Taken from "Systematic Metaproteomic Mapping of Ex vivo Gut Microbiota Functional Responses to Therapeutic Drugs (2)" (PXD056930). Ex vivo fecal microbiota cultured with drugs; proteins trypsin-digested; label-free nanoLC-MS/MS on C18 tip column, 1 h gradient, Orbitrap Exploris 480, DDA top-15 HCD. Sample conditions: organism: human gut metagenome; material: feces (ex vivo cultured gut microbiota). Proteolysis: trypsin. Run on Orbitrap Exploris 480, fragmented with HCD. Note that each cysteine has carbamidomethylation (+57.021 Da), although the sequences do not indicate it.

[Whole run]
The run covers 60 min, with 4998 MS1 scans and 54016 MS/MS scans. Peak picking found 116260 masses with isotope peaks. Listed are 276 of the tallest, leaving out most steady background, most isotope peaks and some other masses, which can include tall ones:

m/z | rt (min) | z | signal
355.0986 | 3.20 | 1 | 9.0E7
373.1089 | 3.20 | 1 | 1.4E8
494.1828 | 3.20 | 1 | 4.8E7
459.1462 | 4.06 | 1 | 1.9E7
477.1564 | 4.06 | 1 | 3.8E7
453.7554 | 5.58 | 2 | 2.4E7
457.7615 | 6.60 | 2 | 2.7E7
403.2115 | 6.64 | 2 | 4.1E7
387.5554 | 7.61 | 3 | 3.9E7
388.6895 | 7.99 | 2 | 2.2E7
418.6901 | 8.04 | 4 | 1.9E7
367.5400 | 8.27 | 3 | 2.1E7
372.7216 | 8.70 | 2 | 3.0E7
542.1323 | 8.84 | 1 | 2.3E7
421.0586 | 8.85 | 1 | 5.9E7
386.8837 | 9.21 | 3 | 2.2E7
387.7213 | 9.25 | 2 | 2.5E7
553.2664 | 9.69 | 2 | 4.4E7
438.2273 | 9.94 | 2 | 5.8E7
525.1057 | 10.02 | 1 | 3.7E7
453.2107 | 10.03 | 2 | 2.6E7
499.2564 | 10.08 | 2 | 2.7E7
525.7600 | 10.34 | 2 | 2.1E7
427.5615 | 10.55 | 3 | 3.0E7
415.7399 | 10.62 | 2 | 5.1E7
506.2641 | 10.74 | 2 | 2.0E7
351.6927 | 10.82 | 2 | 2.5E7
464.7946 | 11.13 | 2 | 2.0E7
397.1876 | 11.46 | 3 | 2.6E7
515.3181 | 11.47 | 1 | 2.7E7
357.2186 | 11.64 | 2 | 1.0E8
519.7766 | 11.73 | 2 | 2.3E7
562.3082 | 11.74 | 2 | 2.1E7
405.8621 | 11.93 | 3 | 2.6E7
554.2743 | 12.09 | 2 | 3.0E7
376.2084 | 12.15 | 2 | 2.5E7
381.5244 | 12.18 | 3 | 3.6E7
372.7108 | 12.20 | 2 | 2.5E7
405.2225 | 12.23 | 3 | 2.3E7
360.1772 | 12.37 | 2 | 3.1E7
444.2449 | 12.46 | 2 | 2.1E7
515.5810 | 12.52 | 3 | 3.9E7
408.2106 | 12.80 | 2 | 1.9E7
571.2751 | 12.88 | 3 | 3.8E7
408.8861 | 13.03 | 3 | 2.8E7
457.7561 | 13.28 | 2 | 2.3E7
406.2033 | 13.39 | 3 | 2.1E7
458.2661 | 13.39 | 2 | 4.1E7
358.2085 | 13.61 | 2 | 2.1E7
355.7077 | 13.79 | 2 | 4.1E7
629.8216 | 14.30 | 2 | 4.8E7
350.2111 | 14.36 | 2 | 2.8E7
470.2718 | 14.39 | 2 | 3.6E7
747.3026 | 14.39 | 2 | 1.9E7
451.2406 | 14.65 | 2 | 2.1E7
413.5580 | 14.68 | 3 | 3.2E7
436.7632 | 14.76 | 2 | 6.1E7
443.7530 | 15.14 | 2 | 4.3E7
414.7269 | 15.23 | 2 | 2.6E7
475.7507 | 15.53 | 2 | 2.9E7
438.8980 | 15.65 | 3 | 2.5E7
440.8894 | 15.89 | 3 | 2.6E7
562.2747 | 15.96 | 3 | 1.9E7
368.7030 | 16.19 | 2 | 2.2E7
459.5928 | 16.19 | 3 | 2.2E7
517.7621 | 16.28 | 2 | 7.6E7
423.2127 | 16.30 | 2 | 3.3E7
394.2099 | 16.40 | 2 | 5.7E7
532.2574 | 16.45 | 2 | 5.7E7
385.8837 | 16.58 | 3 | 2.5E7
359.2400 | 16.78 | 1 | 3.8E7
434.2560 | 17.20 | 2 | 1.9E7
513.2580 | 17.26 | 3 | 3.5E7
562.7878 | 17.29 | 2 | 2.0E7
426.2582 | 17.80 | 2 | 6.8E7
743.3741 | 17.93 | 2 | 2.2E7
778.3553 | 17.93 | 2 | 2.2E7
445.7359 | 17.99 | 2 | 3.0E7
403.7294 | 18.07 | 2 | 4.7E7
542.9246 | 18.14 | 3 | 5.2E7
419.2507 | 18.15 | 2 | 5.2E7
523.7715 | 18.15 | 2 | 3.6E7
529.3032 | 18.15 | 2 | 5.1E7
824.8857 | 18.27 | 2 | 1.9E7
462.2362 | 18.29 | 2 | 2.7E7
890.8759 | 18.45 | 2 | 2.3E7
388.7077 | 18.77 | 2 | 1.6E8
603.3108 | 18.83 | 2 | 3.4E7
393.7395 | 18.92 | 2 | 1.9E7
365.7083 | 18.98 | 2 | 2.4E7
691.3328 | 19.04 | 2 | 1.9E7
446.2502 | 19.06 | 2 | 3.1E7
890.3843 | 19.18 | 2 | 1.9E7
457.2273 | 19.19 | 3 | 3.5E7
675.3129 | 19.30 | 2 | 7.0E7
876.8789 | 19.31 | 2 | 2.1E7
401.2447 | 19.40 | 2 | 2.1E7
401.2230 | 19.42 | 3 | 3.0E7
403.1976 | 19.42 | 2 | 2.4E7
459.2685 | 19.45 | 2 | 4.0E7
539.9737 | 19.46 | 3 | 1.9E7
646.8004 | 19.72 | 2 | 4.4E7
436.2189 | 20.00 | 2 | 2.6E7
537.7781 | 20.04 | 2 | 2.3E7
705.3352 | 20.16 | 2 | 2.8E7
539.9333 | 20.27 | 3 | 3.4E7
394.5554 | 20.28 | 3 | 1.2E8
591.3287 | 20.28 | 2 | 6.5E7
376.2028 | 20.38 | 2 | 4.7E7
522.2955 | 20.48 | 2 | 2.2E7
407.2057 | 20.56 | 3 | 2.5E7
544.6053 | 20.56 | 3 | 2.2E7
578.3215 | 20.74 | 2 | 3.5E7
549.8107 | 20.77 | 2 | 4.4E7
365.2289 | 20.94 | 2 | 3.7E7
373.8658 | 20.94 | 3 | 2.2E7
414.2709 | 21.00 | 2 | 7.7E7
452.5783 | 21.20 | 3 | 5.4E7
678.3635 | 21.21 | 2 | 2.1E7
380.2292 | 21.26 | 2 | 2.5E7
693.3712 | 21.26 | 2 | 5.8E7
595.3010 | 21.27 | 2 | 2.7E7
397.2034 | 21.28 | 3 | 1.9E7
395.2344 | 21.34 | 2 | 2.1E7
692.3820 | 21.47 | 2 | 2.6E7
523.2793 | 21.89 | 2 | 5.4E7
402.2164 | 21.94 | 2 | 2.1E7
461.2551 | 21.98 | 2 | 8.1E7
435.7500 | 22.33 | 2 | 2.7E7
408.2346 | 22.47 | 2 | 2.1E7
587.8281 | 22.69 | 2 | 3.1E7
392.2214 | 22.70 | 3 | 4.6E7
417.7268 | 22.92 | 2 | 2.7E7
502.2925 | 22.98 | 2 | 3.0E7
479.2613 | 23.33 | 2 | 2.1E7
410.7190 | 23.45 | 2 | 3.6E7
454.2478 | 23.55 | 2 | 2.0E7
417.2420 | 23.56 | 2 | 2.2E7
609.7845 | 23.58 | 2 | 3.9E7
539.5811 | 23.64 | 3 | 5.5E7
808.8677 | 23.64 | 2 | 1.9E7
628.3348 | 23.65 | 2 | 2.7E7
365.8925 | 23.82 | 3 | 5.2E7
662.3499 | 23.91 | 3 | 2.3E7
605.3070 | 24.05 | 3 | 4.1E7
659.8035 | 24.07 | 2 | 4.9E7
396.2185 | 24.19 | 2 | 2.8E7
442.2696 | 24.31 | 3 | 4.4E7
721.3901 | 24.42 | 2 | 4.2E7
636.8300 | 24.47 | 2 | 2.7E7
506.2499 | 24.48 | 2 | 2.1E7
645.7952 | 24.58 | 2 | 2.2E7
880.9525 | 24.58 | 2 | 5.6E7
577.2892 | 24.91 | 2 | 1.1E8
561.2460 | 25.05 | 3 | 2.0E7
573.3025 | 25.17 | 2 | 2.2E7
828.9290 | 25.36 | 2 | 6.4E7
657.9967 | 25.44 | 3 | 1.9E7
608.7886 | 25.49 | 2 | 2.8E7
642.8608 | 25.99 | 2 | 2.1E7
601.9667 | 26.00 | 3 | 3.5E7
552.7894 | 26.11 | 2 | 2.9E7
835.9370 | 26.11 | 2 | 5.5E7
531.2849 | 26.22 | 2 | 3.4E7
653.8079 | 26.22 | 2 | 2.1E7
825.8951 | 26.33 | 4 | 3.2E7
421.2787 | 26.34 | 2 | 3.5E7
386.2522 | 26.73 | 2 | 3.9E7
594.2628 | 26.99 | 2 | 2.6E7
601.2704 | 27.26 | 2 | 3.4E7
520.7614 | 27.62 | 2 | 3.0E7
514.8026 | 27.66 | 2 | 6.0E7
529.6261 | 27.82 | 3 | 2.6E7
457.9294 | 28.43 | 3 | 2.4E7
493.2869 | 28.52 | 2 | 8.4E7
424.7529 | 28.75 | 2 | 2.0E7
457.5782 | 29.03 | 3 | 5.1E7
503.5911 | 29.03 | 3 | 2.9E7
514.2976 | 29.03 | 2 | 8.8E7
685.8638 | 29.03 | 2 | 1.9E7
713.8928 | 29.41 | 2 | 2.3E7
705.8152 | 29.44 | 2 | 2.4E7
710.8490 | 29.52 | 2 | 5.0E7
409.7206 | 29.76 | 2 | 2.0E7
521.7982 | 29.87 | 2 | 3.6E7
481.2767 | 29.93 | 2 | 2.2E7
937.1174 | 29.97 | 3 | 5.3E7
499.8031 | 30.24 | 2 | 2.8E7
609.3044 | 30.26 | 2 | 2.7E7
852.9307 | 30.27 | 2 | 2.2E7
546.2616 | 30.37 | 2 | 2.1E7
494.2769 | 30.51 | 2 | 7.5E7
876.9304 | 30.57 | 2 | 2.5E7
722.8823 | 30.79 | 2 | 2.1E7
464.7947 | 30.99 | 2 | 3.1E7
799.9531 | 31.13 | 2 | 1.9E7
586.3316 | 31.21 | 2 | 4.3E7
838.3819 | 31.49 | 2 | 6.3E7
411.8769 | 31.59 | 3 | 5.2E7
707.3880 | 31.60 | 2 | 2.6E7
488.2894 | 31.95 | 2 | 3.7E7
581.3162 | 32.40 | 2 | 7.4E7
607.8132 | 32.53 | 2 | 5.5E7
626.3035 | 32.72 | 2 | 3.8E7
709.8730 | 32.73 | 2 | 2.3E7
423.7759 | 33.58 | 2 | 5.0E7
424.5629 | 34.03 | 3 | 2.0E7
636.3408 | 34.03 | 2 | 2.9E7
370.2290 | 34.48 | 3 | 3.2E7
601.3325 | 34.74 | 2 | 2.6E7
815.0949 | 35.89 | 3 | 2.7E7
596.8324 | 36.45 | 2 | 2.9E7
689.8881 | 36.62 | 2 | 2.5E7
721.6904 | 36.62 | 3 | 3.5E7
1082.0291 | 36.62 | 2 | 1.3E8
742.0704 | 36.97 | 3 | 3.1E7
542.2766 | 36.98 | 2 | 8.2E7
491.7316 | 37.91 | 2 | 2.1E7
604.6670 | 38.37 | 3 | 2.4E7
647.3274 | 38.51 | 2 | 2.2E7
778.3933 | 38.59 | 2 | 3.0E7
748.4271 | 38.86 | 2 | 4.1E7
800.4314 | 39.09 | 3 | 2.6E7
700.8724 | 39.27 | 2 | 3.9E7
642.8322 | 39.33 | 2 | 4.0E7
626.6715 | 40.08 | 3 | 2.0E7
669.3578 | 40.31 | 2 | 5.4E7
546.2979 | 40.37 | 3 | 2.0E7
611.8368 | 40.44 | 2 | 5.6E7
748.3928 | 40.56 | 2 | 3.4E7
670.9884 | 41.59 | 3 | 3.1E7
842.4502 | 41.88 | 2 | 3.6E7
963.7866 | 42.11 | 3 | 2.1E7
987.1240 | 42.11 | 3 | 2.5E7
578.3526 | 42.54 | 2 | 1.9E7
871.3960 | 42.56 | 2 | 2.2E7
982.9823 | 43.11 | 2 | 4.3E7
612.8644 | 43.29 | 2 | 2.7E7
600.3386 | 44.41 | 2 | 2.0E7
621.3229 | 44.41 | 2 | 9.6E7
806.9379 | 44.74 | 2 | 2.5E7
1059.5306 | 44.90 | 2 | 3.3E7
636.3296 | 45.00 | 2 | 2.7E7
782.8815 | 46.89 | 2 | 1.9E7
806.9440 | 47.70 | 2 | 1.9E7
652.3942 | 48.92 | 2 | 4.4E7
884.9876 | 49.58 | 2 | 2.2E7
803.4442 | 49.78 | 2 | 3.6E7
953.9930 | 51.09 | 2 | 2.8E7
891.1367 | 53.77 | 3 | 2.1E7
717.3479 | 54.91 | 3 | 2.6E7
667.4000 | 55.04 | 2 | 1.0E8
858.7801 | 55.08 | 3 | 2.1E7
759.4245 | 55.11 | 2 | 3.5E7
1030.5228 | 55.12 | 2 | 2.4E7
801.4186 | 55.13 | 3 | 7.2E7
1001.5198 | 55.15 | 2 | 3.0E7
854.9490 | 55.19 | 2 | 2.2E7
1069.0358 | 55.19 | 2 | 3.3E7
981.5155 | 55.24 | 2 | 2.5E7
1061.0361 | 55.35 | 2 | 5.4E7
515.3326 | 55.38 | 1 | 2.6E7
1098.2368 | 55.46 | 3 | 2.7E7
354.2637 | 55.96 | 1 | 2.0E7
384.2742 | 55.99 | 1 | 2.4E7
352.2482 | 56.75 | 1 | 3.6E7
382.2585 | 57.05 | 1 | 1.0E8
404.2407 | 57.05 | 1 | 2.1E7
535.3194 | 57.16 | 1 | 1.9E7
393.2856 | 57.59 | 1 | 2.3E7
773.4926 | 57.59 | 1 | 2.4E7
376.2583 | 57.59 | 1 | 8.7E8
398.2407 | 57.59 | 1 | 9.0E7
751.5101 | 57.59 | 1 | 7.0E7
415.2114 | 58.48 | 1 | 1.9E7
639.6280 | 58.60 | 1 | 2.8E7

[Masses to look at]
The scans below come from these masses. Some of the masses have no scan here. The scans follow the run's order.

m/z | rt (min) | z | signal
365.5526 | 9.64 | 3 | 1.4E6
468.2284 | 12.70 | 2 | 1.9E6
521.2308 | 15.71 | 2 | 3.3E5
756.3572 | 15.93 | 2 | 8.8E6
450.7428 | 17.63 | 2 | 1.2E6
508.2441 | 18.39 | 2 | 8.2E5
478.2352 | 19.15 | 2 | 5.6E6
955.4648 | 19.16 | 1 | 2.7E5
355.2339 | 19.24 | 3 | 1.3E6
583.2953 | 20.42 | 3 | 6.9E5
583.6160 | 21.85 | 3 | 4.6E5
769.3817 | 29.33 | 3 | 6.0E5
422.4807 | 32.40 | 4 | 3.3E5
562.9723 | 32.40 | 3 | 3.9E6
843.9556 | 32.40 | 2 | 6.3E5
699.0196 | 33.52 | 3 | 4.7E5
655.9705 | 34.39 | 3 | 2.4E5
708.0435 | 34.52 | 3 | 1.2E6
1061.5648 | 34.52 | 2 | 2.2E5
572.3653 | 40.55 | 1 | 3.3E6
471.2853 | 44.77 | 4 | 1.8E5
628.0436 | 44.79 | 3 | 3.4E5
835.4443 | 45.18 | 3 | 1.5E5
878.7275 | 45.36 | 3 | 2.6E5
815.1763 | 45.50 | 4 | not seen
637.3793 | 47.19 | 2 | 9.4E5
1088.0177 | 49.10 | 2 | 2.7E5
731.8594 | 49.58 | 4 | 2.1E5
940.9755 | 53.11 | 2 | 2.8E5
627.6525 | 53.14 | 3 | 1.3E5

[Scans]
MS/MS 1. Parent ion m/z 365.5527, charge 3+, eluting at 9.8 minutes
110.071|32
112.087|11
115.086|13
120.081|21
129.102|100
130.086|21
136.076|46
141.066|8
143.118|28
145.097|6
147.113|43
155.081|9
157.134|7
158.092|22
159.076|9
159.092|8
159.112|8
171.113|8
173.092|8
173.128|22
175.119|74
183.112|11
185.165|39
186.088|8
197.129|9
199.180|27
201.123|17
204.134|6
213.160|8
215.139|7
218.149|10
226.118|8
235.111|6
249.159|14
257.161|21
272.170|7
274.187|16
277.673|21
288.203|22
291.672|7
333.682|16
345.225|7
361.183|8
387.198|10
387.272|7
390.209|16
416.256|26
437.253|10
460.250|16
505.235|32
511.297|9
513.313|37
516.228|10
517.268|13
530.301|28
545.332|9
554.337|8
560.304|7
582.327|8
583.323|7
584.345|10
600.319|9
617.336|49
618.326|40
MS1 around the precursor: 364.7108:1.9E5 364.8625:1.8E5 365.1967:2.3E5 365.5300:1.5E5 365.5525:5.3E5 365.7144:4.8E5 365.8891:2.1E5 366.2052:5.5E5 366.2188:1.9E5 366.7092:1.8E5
Best match: RKPEAPQIR (more likely than not, 80%); or other (less likely, 20%)
Fragment assignments:
Imm-R-NH3	112.087
y1-NH3	158.092
y1	175.119
y4²⁺	257.161
y2	288.203
b5²⁺	291.672
b4	511.297
y4	513.313
y5	584.345

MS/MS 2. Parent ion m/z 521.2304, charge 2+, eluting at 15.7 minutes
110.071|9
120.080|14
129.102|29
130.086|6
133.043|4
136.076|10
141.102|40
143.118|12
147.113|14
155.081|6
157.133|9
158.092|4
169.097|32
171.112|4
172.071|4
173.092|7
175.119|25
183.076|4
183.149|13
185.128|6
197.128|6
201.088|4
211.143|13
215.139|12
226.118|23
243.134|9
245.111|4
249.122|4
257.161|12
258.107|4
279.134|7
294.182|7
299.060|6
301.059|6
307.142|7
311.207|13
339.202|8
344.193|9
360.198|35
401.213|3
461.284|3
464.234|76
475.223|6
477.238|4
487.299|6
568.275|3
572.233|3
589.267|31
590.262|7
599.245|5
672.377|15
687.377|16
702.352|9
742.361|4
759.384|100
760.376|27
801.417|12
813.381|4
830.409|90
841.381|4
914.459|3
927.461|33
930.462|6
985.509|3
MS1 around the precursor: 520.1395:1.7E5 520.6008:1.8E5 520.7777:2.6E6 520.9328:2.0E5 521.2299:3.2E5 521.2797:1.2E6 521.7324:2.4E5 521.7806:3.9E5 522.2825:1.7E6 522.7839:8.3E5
Best match: EAEIEYCK (highly likely, 90%)
Fragment assignments:
y1-H2O	129.102
y1-NH3	130.086
Imm-C(cam)	133.043
Imm-Y	136.076
y1	147.113
a2	173.092
b2-H2O	183.076
b2	201.088
y2	307.142
y4	599.245
y6	841.381
Likely also present: IPAGINDGQR (2+, m/z 520.78): y1 175.119, b2 211.143, b4 339.202, y3 360.198, y4 475.223, y5 589.267, y6 702.352, y8 830.409, y9 927.461

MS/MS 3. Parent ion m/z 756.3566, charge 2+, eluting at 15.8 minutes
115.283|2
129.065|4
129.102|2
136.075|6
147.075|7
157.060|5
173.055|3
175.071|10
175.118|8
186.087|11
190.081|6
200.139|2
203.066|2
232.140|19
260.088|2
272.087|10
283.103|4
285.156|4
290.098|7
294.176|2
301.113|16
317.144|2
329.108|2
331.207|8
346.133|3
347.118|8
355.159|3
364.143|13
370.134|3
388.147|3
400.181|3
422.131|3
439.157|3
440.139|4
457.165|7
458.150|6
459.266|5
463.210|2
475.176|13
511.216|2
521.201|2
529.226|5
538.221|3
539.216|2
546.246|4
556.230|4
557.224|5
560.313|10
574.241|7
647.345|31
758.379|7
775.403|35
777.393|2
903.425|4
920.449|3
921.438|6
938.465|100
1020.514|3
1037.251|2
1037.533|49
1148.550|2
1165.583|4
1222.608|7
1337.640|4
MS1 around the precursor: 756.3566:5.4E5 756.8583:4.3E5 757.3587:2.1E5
Best match: SSDGQVYQSTQVGR (almost certain, 99%)
Fragment assignments:
Imm-Y	136.075
a2	147.075
b2-H2O	157.060
int. DG	173.055
b2	175.071
y1	175.118
int. GQ	186.087
int. SD	203.066
y2	232.140
int. SDG	260.088
b3-H2O	272.087
int. GQV	285.156
b3	290.098
int. DGQ	301.113
int. QST	317.144
b4-H2O	329.108
y3	331.207
b4	347.118
int. SDGQ	388.147
int. DGQV	400.181
b5-H2O	457.165
b5-NH3	458.150
y4	459.266
b5	475.176
a6	546.246
b6-H2O	556.230
b6-NH3	557.224
y5	560.313
b6	574.241
y6	647.345
y7-NH3	758.379
y7	775.403
y8-H2O	920.449
y8-NH3	921.438
y8	938.465
y9-NH3	1020.514
y9	1037.533
y10	1165.583
y11	1222.608
y12	1337.640

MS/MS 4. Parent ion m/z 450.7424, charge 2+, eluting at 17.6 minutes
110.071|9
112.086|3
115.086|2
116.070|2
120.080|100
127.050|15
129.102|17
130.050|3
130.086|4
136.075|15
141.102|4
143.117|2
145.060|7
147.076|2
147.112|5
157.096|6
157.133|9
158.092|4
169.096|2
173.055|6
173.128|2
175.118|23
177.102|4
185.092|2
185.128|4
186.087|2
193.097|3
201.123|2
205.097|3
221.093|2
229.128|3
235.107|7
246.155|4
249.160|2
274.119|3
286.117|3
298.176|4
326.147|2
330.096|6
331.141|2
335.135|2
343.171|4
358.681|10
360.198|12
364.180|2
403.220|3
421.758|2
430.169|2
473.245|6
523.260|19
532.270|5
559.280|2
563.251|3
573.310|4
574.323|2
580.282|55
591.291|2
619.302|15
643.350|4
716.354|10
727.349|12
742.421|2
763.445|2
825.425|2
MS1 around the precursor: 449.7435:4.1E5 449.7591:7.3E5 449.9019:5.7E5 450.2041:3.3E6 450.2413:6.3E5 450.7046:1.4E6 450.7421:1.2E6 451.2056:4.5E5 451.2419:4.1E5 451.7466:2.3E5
Best match: LAPSELDR (more likely than not, 70%); or other (less likely, 30%)
Fragment assignments:
Imm-R-NH3	112.086
a2	157.133
y1-NH3	158.092
y1	175.118
b2	185.128
y6²⁺	358.681
y4	532.270
y5	619.302
y6	716.354

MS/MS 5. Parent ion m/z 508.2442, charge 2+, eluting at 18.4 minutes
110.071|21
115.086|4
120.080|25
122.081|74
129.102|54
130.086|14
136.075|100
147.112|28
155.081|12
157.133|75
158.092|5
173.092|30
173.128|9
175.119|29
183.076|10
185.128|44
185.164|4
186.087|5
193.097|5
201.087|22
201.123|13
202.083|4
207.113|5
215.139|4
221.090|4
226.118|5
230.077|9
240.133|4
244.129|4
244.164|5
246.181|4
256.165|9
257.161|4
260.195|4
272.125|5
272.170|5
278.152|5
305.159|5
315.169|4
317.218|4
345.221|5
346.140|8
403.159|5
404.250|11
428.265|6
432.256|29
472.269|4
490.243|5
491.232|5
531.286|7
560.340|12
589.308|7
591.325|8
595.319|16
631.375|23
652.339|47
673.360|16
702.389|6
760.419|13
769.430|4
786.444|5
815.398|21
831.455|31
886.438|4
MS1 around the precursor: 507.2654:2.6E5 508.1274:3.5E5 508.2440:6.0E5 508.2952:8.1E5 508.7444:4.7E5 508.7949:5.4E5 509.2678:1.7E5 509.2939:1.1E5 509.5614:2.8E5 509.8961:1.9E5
Best match: EAYGYGTVR (almost certain, 99%)
Fragment assignments:
Imm-Y	136.075
y1-NH3	158.092
a2	173.092
y1	175.119
b2-H2O	183.076
b2	201.087
y2-NH3	257.161
b3-H2O	346.140
b4-H2O	403.159
y4	432.256
y5	595.319
y6	652.339
y7	815.398
y8	886.438

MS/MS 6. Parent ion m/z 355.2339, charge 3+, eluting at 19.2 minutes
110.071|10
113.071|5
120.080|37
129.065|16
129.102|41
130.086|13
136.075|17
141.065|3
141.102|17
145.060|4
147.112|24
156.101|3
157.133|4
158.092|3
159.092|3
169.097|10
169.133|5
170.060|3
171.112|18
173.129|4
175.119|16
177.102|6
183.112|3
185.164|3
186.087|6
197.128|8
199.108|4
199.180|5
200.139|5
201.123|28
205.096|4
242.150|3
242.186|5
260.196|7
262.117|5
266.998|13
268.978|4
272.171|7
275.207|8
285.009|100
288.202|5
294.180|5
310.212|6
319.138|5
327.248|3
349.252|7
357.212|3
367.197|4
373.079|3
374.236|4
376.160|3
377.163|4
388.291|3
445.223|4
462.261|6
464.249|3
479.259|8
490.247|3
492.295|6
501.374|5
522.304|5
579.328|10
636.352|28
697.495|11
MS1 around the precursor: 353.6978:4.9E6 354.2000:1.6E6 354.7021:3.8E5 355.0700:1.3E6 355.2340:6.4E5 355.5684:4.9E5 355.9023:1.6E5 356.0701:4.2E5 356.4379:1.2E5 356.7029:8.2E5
Best match: TPPAPVLIKK (about even, 50%); or TPPAPVLLKK (about even, 50%)
These differ only by I and L, which have the same mass.
Fragment assignments under the best match:
y1-H2O	129.102
y1-NH3	130.086
y1	147.112
a2	171.112
b2	199.108
y2	275.207
y6²⁺	349.252
b4	367.197
y3	388.291
b5	464.249
y4	501.374
y6	697.495

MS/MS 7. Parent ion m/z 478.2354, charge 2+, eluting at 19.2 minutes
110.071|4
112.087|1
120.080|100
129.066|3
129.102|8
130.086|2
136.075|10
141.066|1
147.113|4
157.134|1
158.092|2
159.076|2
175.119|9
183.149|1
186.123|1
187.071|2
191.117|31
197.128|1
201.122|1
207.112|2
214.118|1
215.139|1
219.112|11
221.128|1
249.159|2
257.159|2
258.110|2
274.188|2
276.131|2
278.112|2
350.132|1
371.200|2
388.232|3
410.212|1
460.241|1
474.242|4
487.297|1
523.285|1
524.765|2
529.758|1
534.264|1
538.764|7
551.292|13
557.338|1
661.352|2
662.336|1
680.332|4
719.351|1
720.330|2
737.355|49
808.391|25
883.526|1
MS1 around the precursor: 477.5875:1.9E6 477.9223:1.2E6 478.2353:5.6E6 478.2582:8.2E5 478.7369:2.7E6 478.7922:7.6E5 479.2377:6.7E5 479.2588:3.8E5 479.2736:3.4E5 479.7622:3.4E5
Best match: FAGEYNVR (almost certain, 99%)
Fragment assignments:
Imm-R-NH3	112.087
Imm-F	120.080
int. AG	129.066
Imm-Y	136.075
y1-NH3	158.092
int. GE-CO	159.076
y1	175.119
int. NV-CO	186.123
int. GE	187.071
a2	191.117
int. NV	214.118
b2	219.112
y2-NH3	257.159
y2	274.188
b3	276.131
int. YN	278.112
int. GEY	350.132
y3-NH3	371.200
y3	388.232
y4-NH3	534.264
y4	551.292
y5	680.332
y6-H2O	719.351
y6-NH3	720.330
y6	737.355
y7	808.391

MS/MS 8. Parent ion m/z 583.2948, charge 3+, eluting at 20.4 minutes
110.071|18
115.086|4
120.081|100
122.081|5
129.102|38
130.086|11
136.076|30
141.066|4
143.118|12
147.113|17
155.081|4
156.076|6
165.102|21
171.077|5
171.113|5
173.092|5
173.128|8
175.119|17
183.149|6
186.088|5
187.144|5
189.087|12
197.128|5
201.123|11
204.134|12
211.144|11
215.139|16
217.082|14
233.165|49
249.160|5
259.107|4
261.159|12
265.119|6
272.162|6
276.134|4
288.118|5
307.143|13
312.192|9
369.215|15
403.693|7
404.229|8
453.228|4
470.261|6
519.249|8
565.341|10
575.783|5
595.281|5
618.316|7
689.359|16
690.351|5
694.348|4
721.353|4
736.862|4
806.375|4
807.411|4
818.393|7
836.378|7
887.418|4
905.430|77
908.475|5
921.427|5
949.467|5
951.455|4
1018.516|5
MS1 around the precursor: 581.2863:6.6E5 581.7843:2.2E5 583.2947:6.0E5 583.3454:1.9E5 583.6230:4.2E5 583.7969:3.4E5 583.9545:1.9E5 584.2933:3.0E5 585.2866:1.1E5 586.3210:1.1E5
Best match: FQGGANAGHTIVNNYGK (highly likely, 90%)
Fragment assignments:
Imm-H	110.071
Imm-F	120.081
y1-H2O	129.102
y1-NH3	130.086
Imm-Y	136.076
y1	147.113
int. GGA	186.088
y2	204.134
b2-NH3	259.107
b2	276.134
b11-NH3²⁺	519.249
y5	595.281
y6	694.348
y15²⁺	736.862
y8	908.475

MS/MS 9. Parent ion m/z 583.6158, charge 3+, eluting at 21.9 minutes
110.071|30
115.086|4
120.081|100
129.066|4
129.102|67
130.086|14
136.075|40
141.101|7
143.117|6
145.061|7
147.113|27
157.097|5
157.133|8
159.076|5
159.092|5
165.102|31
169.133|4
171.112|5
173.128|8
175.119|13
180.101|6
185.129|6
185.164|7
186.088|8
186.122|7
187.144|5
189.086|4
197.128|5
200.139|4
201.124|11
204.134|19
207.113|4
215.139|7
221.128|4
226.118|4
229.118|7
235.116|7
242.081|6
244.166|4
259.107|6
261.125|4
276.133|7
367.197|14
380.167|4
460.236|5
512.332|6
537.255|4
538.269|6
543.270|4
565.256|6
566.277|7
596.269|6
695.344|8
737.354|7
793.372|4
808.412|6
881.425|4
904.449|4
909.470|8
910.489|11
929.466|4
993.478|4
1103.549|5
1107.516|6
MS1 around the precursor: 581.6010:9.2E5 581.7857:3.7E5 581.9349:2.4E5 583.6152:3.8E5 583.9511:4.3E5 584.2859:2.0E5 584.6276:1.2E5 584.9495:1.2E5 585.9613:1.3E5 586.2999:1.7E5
Compared with scan 8, this peptide measures about 0.96 Da heavier. Recurring here: that scan's b2, y1 and y2. Moved by the same mass, divided by the ion's charge: scan 8's y15²⁺ to 737.354.
Best match: FQGGANAGHTIVNN[+0.9840]YGK (more likely than not, 65%); or FQGGANAGHTIVN[+0.9840]NYGK (less likely, 30%)
The site of the modification is ambiguous.
Fragment assignments under the best match:
Imm-H	110.071
Imm-F	120.081
int. GA	129.066
y1-H2O	129.102
y1-NH3	130.086
Imm-Y	136.075
y1	147.113
int. QG	186.088
y2-H2O	186.122
int. TI-CO	187.144
int. TI-H2O	197.128
y2	204.134
int. TI	215.139
b2-NH3	259.107
b2	276.133
y3	367.197
int. NAGH	380.167
y10-H2O²⁺	543.270
y5	596.269
y6	695.344
y15²⁺	737.354
y7	808.412
y8	909.470
y10	1103.549

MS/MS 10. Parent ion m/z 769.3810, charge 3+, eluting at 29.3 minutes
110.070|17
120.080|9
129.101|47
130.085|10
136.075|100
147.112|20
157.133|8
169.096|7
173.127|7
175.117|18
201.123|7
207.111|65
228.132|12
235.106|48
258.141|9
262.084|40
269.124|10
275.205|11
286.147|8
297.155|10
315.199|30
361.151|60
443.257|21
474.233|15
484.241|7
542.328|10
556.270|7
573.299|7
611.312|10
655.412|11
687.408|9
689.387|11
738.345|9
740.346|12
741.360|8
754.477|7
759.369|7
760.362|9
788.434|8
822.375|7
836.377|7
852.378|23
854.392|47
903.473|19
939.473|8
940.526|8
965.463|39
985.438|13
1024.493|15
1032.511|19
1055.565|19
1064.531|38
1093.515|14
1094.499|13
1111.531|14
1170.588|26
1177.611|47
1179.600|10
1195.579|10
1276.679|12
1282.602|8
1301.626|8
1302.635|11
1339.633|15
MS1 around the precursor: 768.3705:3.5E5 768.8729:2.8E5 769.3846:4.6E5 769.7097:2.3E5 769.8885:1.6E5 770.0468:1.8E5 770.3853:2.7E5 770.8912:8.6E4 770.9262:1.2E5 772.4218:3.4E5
Best match: ERPIDENLGSYEDVDEAVKK (highly likely, 90%)
Fragment assignments:
y1-H2O	129.101
y1-NH3	130.085
Imm-Y	136.075
y1	147.112
int. LGS	258.141
b2-NH3	269.124
y2	275.205
b2	286.147
b5-H2O²⁺	297.155
b8²⁺	484.241
b10²⁺	556.270
b5	611.312
y6	689.387
b6	740.346
y7	788.434
b7-H2O	836.377
b7	854.392
y8	903.473
b9	1024.493
y9	1032.511
b10-H2O	1093.515
b10-NH3	1094.499
b10	1111.531
y10	1195.579
y11	1282.602
y12	1339.633

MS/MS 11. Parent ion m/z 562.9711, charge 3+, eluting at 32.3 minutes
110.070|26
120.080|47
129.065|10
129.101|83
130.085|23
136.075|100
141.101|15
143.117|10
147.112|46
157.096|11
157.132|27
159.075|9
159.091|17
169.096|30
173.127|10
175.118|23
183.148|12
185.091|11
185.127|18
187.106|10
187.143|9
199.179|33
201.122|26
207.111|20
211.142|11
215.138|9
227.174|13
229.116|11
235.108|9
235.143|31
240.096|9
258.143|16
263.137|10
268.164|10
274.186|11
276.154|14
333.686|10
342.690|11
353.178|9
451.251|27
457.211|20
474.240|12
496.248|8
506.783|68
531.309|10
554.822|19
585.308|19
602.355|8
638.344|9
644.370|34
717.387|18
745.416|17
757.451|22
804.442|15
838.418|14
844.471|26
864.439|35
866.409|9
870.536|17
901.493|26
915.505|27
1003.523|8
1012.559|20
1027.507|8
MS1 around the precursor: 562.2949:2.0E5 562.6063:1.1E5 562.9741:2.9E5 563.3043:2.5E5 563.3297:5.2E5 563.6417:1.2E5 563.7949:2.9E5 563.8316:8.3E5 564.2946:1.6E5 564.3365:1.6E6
Best match: RDNAKVEETLAALEK (highly likely, 90%)
Fragment assignments:
y1-H2O	129.101
y1-NH3	130.085
y1	147.112
y2-H2O	258.143
y2	276.154
b6-H2O²⁺	333.686
b6²⁺	342.690
b4	457.211
y5	531.309
b5	585.308
y9	1003.523
Likely also present: IPAVQELVEK (2+, m/z 563.33): b2 211.142, b6 638.344, y7 844.471, y8 915.505, y9 1012.559

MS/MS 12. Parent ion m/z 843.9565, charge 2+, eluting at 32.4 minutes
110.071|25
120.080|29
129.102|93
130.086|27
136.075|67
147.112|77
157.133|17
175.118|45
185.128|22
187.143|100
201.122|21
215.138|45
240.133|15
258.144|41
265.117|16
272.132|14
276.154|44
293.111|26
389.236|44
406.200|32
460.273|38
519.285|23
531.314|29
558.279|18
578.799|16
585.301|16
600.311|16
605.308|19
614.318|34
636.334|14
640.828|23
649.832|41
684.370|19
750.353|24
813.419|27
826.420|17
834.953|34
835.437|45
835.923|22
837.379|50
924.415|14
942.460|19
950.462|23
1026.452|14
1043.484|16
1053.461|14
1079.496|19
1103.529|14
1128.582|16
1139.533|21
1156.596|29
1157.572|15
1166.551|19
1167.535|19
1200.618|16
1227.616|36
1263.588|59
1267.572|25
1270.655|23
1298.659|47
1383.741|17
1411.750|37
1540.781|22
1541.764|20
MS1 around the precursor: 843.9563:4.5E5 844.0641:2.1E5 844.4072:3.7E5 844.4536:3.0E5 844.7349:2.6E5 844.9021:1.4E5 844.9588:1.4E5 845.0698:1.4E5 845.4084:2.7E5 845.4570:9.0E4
Same neutral mass as scan 11, at another charge and at about the same time. Recurring here: scan 11's b5, y1, y2 and y5.
Best match: RDNAKVEETLAALEK (almost certain, 99%)
Fragment assignments:
y1-H2O	129.102
y1-NH3	130.086
y1	147.112
int. LA-CO	157.133
int. LA	185.128
int. TL-CO	187.143
int. TL	215.138
y2-H2O	258.144
b2	272.132
y2	276.154
y3	389.236
y4	460.273
y5	531.314
b10²⁺	578.799
b5	585.301
b11-H2O²⁺	605.308
b11²⁺	614.318
b12-H2O²⁺	640.828
b12²⁺	649.832
b6	684.370
b7	813.419
p-H2O²⁺	834.953
p-NH3²⁺	835.437
b8	942.460
b9	1043.484
b10	1156.596
b11	1227.616
b12	1298.659
a13	1383.741
b13	1411.750
b14	1540.781

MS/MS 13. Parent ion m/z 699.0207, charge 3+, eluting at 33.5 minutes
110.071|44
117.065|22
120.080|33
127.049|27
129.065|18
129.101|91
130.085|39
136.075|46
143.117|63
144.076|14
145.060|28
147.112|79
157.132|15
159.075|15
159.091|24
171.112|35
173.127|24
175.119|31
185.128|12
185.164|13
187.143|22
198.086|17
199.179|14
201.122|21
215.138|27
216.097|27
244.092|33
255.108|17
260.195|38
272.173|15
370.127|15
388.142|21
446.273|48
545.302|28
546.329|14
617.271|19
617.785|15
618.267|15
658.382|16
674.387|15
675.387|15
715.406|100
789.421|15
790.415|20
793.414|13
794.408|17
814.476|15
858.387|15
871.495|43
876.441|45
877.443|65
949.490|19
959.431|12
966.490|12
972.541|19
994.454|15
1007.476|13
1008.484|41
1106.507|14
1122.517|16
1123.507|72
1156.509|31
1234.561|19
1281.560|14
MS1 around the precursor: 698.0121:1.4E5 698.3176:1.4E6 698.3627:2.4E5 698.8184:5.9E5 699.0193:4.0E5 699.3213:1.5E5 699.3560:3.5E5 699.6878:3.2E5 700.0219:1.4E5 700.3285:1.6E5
Best match: GLETGHN[+0.9840]GLNETGVGIEQLR (about even, 60%); or GLETGHNGLN[+0.9840]ETGVGIEQLR (less likely, 20%); or other (less likely, 20%)
The site of the modification is ambiguous.
Fragment assignments under the best match:
Imm-H	110.071
a2	143.117
b2	171.112
y1	175.119
y4	545.302
y5	658.382
y6	715.406
y7	814.476
y8	871.495
y9	972.541
b10	994.454
b11	1123.507
b13	1281.560

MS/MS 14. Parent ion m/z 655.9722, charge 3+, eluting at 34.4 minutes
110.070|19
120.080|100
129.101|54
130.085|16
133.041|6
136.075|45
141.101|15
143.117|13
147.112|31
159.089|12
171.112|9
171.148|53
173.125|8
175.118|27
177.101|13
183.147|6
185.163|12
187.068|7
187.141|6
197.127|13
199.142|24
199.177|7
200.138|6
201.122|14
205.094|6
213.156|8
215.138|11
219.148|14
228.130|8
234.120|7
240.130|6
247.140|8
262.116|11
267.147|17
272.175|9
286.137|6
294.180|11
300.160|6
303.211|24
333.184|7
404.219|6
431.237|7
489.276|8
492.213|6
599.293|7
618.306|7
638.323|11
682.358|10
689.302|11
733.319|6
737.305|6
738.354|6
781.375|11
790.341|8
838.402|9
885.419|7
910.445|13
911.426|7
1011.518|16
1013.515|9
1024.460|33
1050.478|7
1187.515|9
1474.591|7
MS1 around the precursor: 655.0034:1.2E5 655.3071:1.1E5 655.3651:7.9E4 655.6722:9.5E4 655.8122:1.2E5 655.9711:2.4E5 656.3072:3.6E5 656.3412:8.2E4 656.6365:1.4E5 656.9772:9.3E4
Best match: VVFFDGNYNEYEADKR (almost certain, 99%)
Fragment assignments:
Imm-F	120.080
Imm-Y	136.075
a2	171.148
y1	175.118
b2	199.142
y2	303.211
y4	489.276
y5	618.306
y12²⁺	737.305
y6	781.375
y8	1024.460
y9	1187.515

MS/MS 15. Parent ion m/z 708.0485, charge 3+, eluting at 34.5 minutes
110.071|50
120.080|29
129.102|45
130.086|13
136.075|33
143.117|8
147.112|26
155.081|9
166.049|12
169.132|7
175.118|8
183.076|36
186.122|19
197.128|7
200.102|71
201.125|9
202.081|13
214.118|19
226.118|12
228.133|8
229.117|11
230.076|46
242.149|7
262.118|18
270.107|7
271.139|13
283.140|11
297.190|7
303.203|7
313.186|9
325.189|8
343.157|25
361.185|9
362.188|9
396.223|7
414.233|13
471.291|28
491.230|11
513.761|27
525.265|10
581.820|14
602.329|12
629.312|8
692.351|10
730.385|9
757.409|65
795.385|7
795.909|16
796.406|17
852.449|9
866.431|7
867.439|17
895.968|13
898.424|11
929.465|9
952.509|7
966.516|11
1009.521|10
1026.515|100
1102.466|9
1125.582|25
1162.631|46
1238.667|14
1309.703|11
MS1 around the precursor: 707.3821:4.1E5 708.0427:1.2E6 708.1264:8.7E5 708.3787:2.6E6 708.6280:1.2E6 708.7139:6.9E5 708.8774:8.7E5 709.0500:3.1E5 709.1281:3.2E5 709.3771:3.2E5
Best match: NDLQGATLAIVPGDPERVEK (highly likely, 90%)
Fragment assignments:
y1-H2O	129.102
y1-NH3	130.086
y1	147.112
a2	202.081
b2	230.076
int. PGD	270.107
b3	343.157
y9²⁺	513.761
y6	757.409
b9-H2O	866.431
y8	929.465
y9	1026.515
y10	1125.582
y11	1238.667
y12	1309.703

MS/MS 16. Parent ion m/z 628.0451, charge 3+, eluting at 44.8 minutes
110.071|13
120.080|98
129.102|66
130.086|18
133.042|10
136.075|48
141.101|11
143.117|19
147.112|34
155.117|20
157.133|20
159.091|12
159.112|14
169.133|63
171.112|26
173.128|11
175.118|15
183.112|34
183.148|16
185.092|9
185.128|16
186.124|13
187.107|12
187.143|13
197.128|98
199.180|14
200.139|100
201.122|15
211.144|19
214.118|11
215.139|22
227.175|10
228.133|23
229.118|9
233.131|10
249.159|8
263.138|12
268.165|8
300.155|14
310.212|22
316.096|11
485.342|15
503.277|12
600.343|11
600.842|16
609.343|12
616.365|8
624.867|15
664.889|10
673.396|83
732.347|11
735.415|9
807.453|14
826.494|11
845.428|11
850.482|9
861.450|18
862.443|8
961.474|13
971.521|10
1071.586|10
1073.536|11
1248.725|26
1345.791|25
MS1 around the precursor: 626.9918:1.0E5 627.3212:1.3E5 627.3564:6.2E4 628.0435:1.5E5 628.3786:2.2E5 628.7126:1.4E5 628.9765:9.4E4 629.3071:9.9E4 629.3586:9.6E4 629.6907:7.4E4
Best match: NLPVLPPYFDLKPIKK (highly likely, 90%)
Fragment assignments:
Imm-F	120.080
y1-H2O	129.102
y1-NH3	130.086
Imm-Y	136.075
y1	147.112
a2	200.139
b2	228.133
int. LPV	310.212
y4	485.342
y10²⁺	624.867
y11²⁺	673.396
y10	1248.725
y11	1345.791

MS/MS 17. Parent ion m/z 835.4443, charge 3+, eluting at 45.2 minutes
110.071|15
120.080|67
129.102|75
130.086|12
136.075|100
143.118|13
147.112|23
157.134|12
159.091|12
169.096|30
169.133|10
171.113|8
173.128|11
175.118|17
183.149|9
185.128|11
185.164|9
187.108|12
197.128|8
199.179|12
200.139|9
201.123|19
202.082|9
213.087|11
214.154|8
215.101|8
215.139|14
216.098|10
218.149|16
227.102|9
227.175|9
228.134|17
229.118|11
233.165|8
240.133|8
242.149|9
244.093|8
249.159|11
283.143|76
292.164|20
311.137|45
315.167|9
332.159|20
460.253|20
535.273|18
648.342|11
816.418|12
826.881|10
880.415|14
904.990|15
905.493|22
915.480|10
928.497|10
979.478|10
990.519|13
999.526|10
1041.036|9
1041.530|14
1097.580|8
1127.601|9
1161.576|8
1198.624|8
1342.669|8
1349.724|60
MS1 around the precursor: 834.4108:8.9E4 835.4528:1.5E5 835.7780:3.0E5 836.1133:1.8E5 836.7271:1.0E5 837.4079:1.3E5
Best match: FYINSAPAYKPYVTQLITTDAK (highly likely, 90%)
Fragment assignments:
Imm-F	120.080
y1-H2O	129.102
y1-NH3	130.086
Imm-Y	136.075
y1	147.112
int. AP	169.096
int. IT-H2O	197.128
int. LI-CO	199.179
y2-H2O	200.139
y2-NH3	201.123
int. NS	202.082
int. QL-CO	214.154
int. IT	215.139
y2	218.149
int. LI	227.175
int. IN	228.134
int. APA	240.133
int. QL	242.149
a2	283.143
int. YK	292.164
b2	311.137
y3-H2O	315.167
int. PAY	332.159
int. PAYK	460.253
y5	535.273
y16²⁺	904.990
y16²⁺ iso1	905.493
y19²⁺	1041.036
y19²⁺ iso1	1041.530
y20²⁺	1097.580
y12	1349.724

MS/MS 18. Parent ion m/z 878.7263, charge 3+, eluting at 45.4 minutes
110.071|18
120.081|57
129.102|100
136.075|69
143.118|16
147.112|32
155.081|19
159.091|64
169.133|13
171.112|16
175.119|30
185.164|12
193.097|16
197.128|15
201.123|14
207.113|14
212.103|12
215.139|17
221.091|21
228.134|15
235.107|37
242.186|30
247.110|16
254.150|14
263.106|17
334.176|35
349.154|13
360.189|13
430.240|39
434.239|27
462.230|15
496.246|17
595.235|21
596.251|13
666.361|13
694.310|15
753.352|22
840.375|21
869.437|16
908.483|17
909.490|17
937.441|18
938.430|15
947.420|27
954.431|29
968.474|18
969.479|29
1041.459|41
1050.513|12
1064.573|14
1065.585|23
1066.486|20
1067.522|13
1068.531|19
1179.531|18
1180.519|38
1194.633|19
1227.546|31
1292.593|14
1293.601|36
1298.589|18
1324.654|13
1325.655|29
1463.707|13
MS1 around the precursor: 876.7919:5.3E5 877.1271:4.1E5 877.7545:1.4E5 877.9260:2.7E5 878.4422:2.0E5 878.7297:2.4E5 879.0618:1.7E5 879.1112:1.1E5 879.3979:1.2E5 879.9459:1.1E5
Best match: SFVMFAGPPDQSAAWSNSGAEGTYR picked at isotope +1 (highly likely, 85%); or other (less likely, 15%)
Fragment assignments:
Imm-F	120.081
Imm-Y	136.075
Imm-W	159.091
y1	175.119
a2	207.113
b2	235.107
b3	334.176
y4	496.246
y7	753.352
y8	840.375
y18-H2O²⁺	938.430
y18²⁺	947.420
y9	954.431
y10	1041.459
y11	1227.546
y12	1298.589

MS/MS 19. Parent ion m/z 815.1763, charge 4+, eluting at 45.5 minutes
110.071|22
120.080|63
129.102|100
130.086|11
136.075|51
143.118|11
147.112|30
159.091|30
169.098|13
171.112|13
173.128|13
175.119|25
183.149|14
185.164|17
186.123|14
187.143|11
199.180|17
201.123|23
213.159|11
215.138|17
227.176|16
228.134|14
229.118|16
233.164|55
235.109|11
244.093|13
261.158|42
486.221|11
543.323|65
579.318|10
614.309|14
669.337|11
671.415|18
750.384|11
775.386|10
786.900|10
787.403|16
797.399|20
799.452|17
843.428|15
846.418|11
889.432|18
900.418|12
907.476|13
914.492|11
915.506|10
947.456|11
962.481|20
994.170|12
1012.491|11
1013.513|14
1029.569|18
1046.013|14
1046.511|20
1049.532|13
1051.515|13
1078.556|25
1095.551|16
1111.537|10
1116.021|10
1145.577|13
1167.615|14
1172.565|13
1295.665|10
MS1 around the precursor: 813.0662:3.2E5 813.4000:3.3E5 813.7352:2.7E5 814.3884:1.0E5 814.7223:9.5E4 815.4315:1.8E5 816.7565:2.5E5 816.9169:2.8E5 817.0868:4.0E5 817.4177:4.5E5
Best match: LFIDELHTVVGAGKTEGSMDAGNMLKPALSR (highly likely, 90%)
Fragment assignments:
Imm-H	110.071
Imm-F	120.080
y1	175.119
int. VGA	228.134
a2	233.164
int. DAG	244.093
b2	261.158
y5	543.323
y11²⁺	579.318
y6	671.415
y30⁴⁺	786.900
y24³⁺	797.399
y17²⁺	889.432
y9	1029.569
y21²⁺	1046.013
y21²⁺ iso1	1046.511
y22²⁺	1095.551
b10	1167.615

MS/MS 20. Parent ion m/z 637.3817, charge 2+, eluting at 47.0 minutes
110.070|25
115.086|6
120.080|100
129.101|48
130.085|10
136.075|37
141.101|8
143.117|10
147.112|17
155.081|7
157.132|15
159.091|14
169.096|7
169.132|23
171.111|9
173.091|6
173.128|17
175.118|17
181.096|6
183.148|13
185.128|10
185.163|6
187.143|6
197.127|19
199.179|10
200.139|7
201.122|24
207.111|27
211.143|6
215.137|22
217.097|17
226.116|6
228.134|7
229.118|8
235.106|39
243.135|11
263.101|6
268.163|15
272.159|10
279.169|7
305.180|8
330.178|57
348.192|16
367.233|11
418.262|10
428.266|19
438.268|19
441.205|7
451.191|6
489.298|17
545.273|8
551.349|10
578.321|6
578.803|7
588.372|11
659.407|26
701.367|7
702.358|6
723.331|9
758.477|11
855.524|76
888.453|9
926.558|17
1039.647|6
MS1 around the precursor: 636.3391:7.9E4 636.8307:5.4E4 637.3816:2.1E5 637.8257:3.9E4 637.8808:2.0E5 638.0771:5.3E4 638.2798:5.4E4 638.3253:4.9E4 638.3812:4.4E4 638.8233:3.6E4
Best match: FSLAPVAVALSAK (almost certain, 99%)
Fragment assignments:
Imm-F	120.080
y1-H2O	129.101
y1-NH3	130.085
int. AP-CO	141.101
int. VA-CO	143.117
y1	147.112
int. LA-CO	157.132
int. AP	169.096
int. PV-CO	169.132
int. VA	171.111
int. LA	185.128
int. PV	197.127
y2-H2O	200.139
y2-NH3	201.122
a2	207.111
b2-H2O	217.097
b2	235.106
int. APV	268.163
int. SLA	272.159
y3	305.180
b3-H2O	330.178
b3	348.192
int. PVAV	367.233
y4	418.262
y9²⁺	428.266
int. PVAVA	438.268
y5	489.298
int. PVAVAL	551.349
y6	588.372
y7	659.407
y8	758.477
y9	855.524
y10	926.558
y11	1039.647

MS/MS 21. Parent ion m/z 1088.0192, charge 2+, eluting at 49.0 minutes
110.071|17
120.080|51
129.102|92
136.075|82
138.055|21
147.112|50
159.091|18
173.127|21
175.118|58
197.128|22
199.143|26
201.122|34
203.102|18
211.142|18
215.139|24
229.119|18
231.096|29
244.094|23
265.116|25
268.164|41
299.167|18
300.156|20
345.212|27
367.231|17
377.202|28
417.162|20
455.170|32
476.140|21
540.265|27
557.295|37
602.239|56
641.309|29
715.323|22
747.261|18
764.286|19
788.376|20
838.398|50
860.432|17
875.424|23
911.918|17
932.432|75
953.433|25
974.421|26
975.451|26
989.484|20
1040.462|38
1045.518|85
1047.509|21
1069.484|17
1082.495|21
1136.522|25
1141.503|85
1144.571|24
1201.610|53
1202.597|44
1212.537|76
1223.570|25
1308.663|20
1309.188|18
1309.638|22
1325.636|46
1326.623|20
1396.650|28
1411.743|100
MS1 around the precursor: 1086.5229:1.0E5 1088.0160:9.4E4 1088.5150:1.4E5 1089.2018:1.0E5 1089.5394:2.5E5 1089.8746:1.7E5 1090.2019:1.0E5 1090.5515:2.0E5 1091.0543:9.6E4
Best match: YEQDNNPLGVIGSFTYTEK (almost certain, 99%)
Fragment assignments:
Imm-F	120.080
y1-H2O	129.102
Imm-Y	136.075
y1	147.112
a2	265.116
int. PLG	268.164
int. PLGV	367.231
y3	377.202
y4	540.265
y5	641.309
b6-NH3	747.261
b6	764.286
y6	788.376
y7	875.424
y8	932.432
b8	974.421
y9	1045.518
y10	1144.571
y11	1201.610
y13	1411.743

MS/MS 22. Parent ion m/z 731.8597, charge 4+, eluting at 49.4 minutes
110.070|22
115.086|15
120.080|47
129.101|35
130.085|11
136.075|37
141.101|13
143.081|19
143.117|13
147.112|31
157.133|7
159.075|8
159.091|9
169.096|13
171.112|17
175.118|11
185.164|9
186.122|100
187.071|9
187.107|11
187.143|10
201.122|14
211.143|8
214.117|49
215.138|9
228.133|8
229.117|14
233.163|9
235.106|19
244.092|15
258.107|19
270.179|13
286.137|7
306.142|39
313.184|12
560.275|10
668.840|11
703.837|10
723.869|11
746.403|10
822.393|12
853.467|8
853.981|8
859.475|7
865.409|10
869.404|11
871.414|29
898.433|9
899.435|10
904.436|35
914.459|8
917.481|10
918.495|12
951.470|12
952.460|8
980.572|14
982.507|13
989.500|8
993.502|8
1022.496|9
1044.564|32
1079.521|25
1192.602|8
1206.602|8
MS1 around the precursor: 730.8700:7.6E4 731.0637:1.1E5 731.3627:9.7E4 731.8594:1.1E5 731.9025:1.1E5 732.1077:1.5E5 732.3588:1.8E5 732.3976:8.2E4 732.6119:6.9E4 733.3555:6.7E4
Best match: NVVFGIRPEDIYDSAEHLDKFATCK (highly likely, 90%)
Fragment assignments:
Imm-H	110.070
Imm-F	120.080
y1-H2O	129.101
y1-NH3	130.085
Imm-Y	136.075
y1	147.112
int. SA	159.075
a2	186.122
int. DI-CO	201.122
b2	214.117
int. DI	229.117
b3	313.184
y9²⁺	560.275
y12²⁺	703.837
y21³⁺	822.393
y7	869.404
y22³⁺	871.414
y15²⁺	899.435
y23³⁺	904.436
y8	982.507
Likely also present: GLVLGAGWAEGYLR (2+, m/z 731.40): b2 171.112, y1 175.118, b3 270.179, y9 1022.496, y10 1079.521, y11 1192.602

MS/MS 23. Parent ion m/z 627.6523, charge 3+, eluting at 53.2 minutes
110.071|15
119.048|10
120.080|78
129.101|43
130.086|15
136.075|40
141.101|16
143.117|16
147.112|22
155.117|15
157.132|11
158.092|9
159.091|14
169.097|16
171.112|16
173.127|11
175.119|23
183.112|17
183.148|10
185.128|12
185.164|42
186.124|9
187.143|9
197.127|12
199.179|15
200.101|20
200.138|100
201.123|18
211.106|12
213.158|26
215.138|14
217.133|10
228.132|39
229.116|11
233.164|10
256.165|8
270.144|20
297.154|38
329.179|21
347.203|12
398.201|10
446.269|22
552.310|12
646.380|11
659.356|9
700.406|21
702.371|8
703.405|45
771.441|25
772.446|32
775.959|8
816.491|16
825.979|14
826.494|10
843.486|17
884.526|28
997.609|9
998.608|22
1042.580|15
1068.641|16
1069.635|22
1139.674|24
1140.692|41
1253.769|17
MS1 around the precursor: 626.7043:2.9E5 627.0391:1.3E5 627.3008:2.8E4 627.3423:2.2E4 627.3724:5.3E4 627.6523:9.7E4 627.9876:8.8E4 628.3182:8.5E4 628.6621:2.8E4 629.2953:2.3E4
Best match: LVDENSFMEIGSLVTAR (highly likely, 90%)
Fragment assignments:
Imm-F	120.080
y1-NH3	158.092
y1	175.119
a2	185.164
b2	213.158
y3	347.203
y4	446.269
y6	646.380
y7	703.405
y8	816.491
Likely also present: NITPAQIAAILASARPAKA (3+, m/z 626.37): b2 228.132, b3 329.179, y7 700.406, y8 771.441, y9 884.526, y10 997.609, y11 1068.641

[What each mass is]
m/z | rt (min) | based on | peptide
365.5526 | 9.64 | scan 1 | RKPEAPQIR (uncertain)
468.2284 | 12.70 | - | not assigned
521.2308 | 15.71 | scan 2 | EAEIEYCK
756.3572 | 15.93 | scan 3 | SSDGQVYQSTQVGR
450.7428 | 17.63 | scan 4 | LAPSELDR (uncertain)
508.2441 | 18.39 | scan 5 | EAYGYGTVR
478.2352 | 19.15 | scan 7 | FAGEYNVR
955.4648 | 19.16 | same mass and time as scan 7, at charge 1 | FAGEYNVR
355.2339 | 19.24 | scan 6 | TPPAPVLIKK (I or L uncertain)
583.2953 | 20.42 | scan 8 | FQGGANAGHTIVNNYGK
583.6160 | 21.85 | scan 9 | FQGGANAGHTIVNN[+0.9840]YGK (site uncertain)
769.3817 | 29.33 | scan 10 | ERPIDENLGSYEDVDEAVKK
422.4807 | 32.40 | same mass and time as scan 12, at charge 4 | RDNAKVEETLAALEK
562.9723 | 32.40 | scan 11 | RDNAKVEETLAALEK
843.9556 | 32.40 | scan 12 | RDNAKVEETLAALEK
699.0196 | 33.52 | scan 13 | GLETGHN[+0.9840]GLNETGVGIEQLR (uncertain)
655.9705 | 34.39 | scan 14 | VVFFDGNYNEYEADKR
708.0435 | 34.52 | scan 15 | NDLQGATLAIVPGDPERVEK
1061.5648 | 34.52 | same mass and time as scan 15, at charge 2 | NDLQGATLAIVPGDPERVEK
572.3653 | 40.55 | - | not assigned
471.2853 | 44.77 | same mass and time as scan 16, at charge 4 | NLPVLPPYFDLKPIKK
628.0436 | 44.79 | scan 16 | NLPVLPPYFDLKPIKK
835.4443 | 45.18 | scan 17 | FYINSAPAYKPYVTQLITTDAK
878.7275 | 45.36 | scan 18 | SFVMFAGPPDQSAAWSNSGAEGTYR picked at isotope +1
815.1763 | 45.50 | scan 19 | LFIDELHTVVGAGKTEGSMDAGNMLKPALSR
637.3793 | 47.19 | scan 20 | FSLAPVAVALSAK
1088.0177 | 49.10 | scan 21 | YEQDNNPLGVIGSFTYTEK
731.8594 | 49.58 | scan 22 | NVVFGIRPEDIYDSAEHLDKFATCK
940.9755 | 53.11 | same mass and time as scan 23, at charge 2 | LVDENSFMEIGSLVTAR
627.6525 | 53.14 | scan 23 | LVDENSFMEIGSLVTAR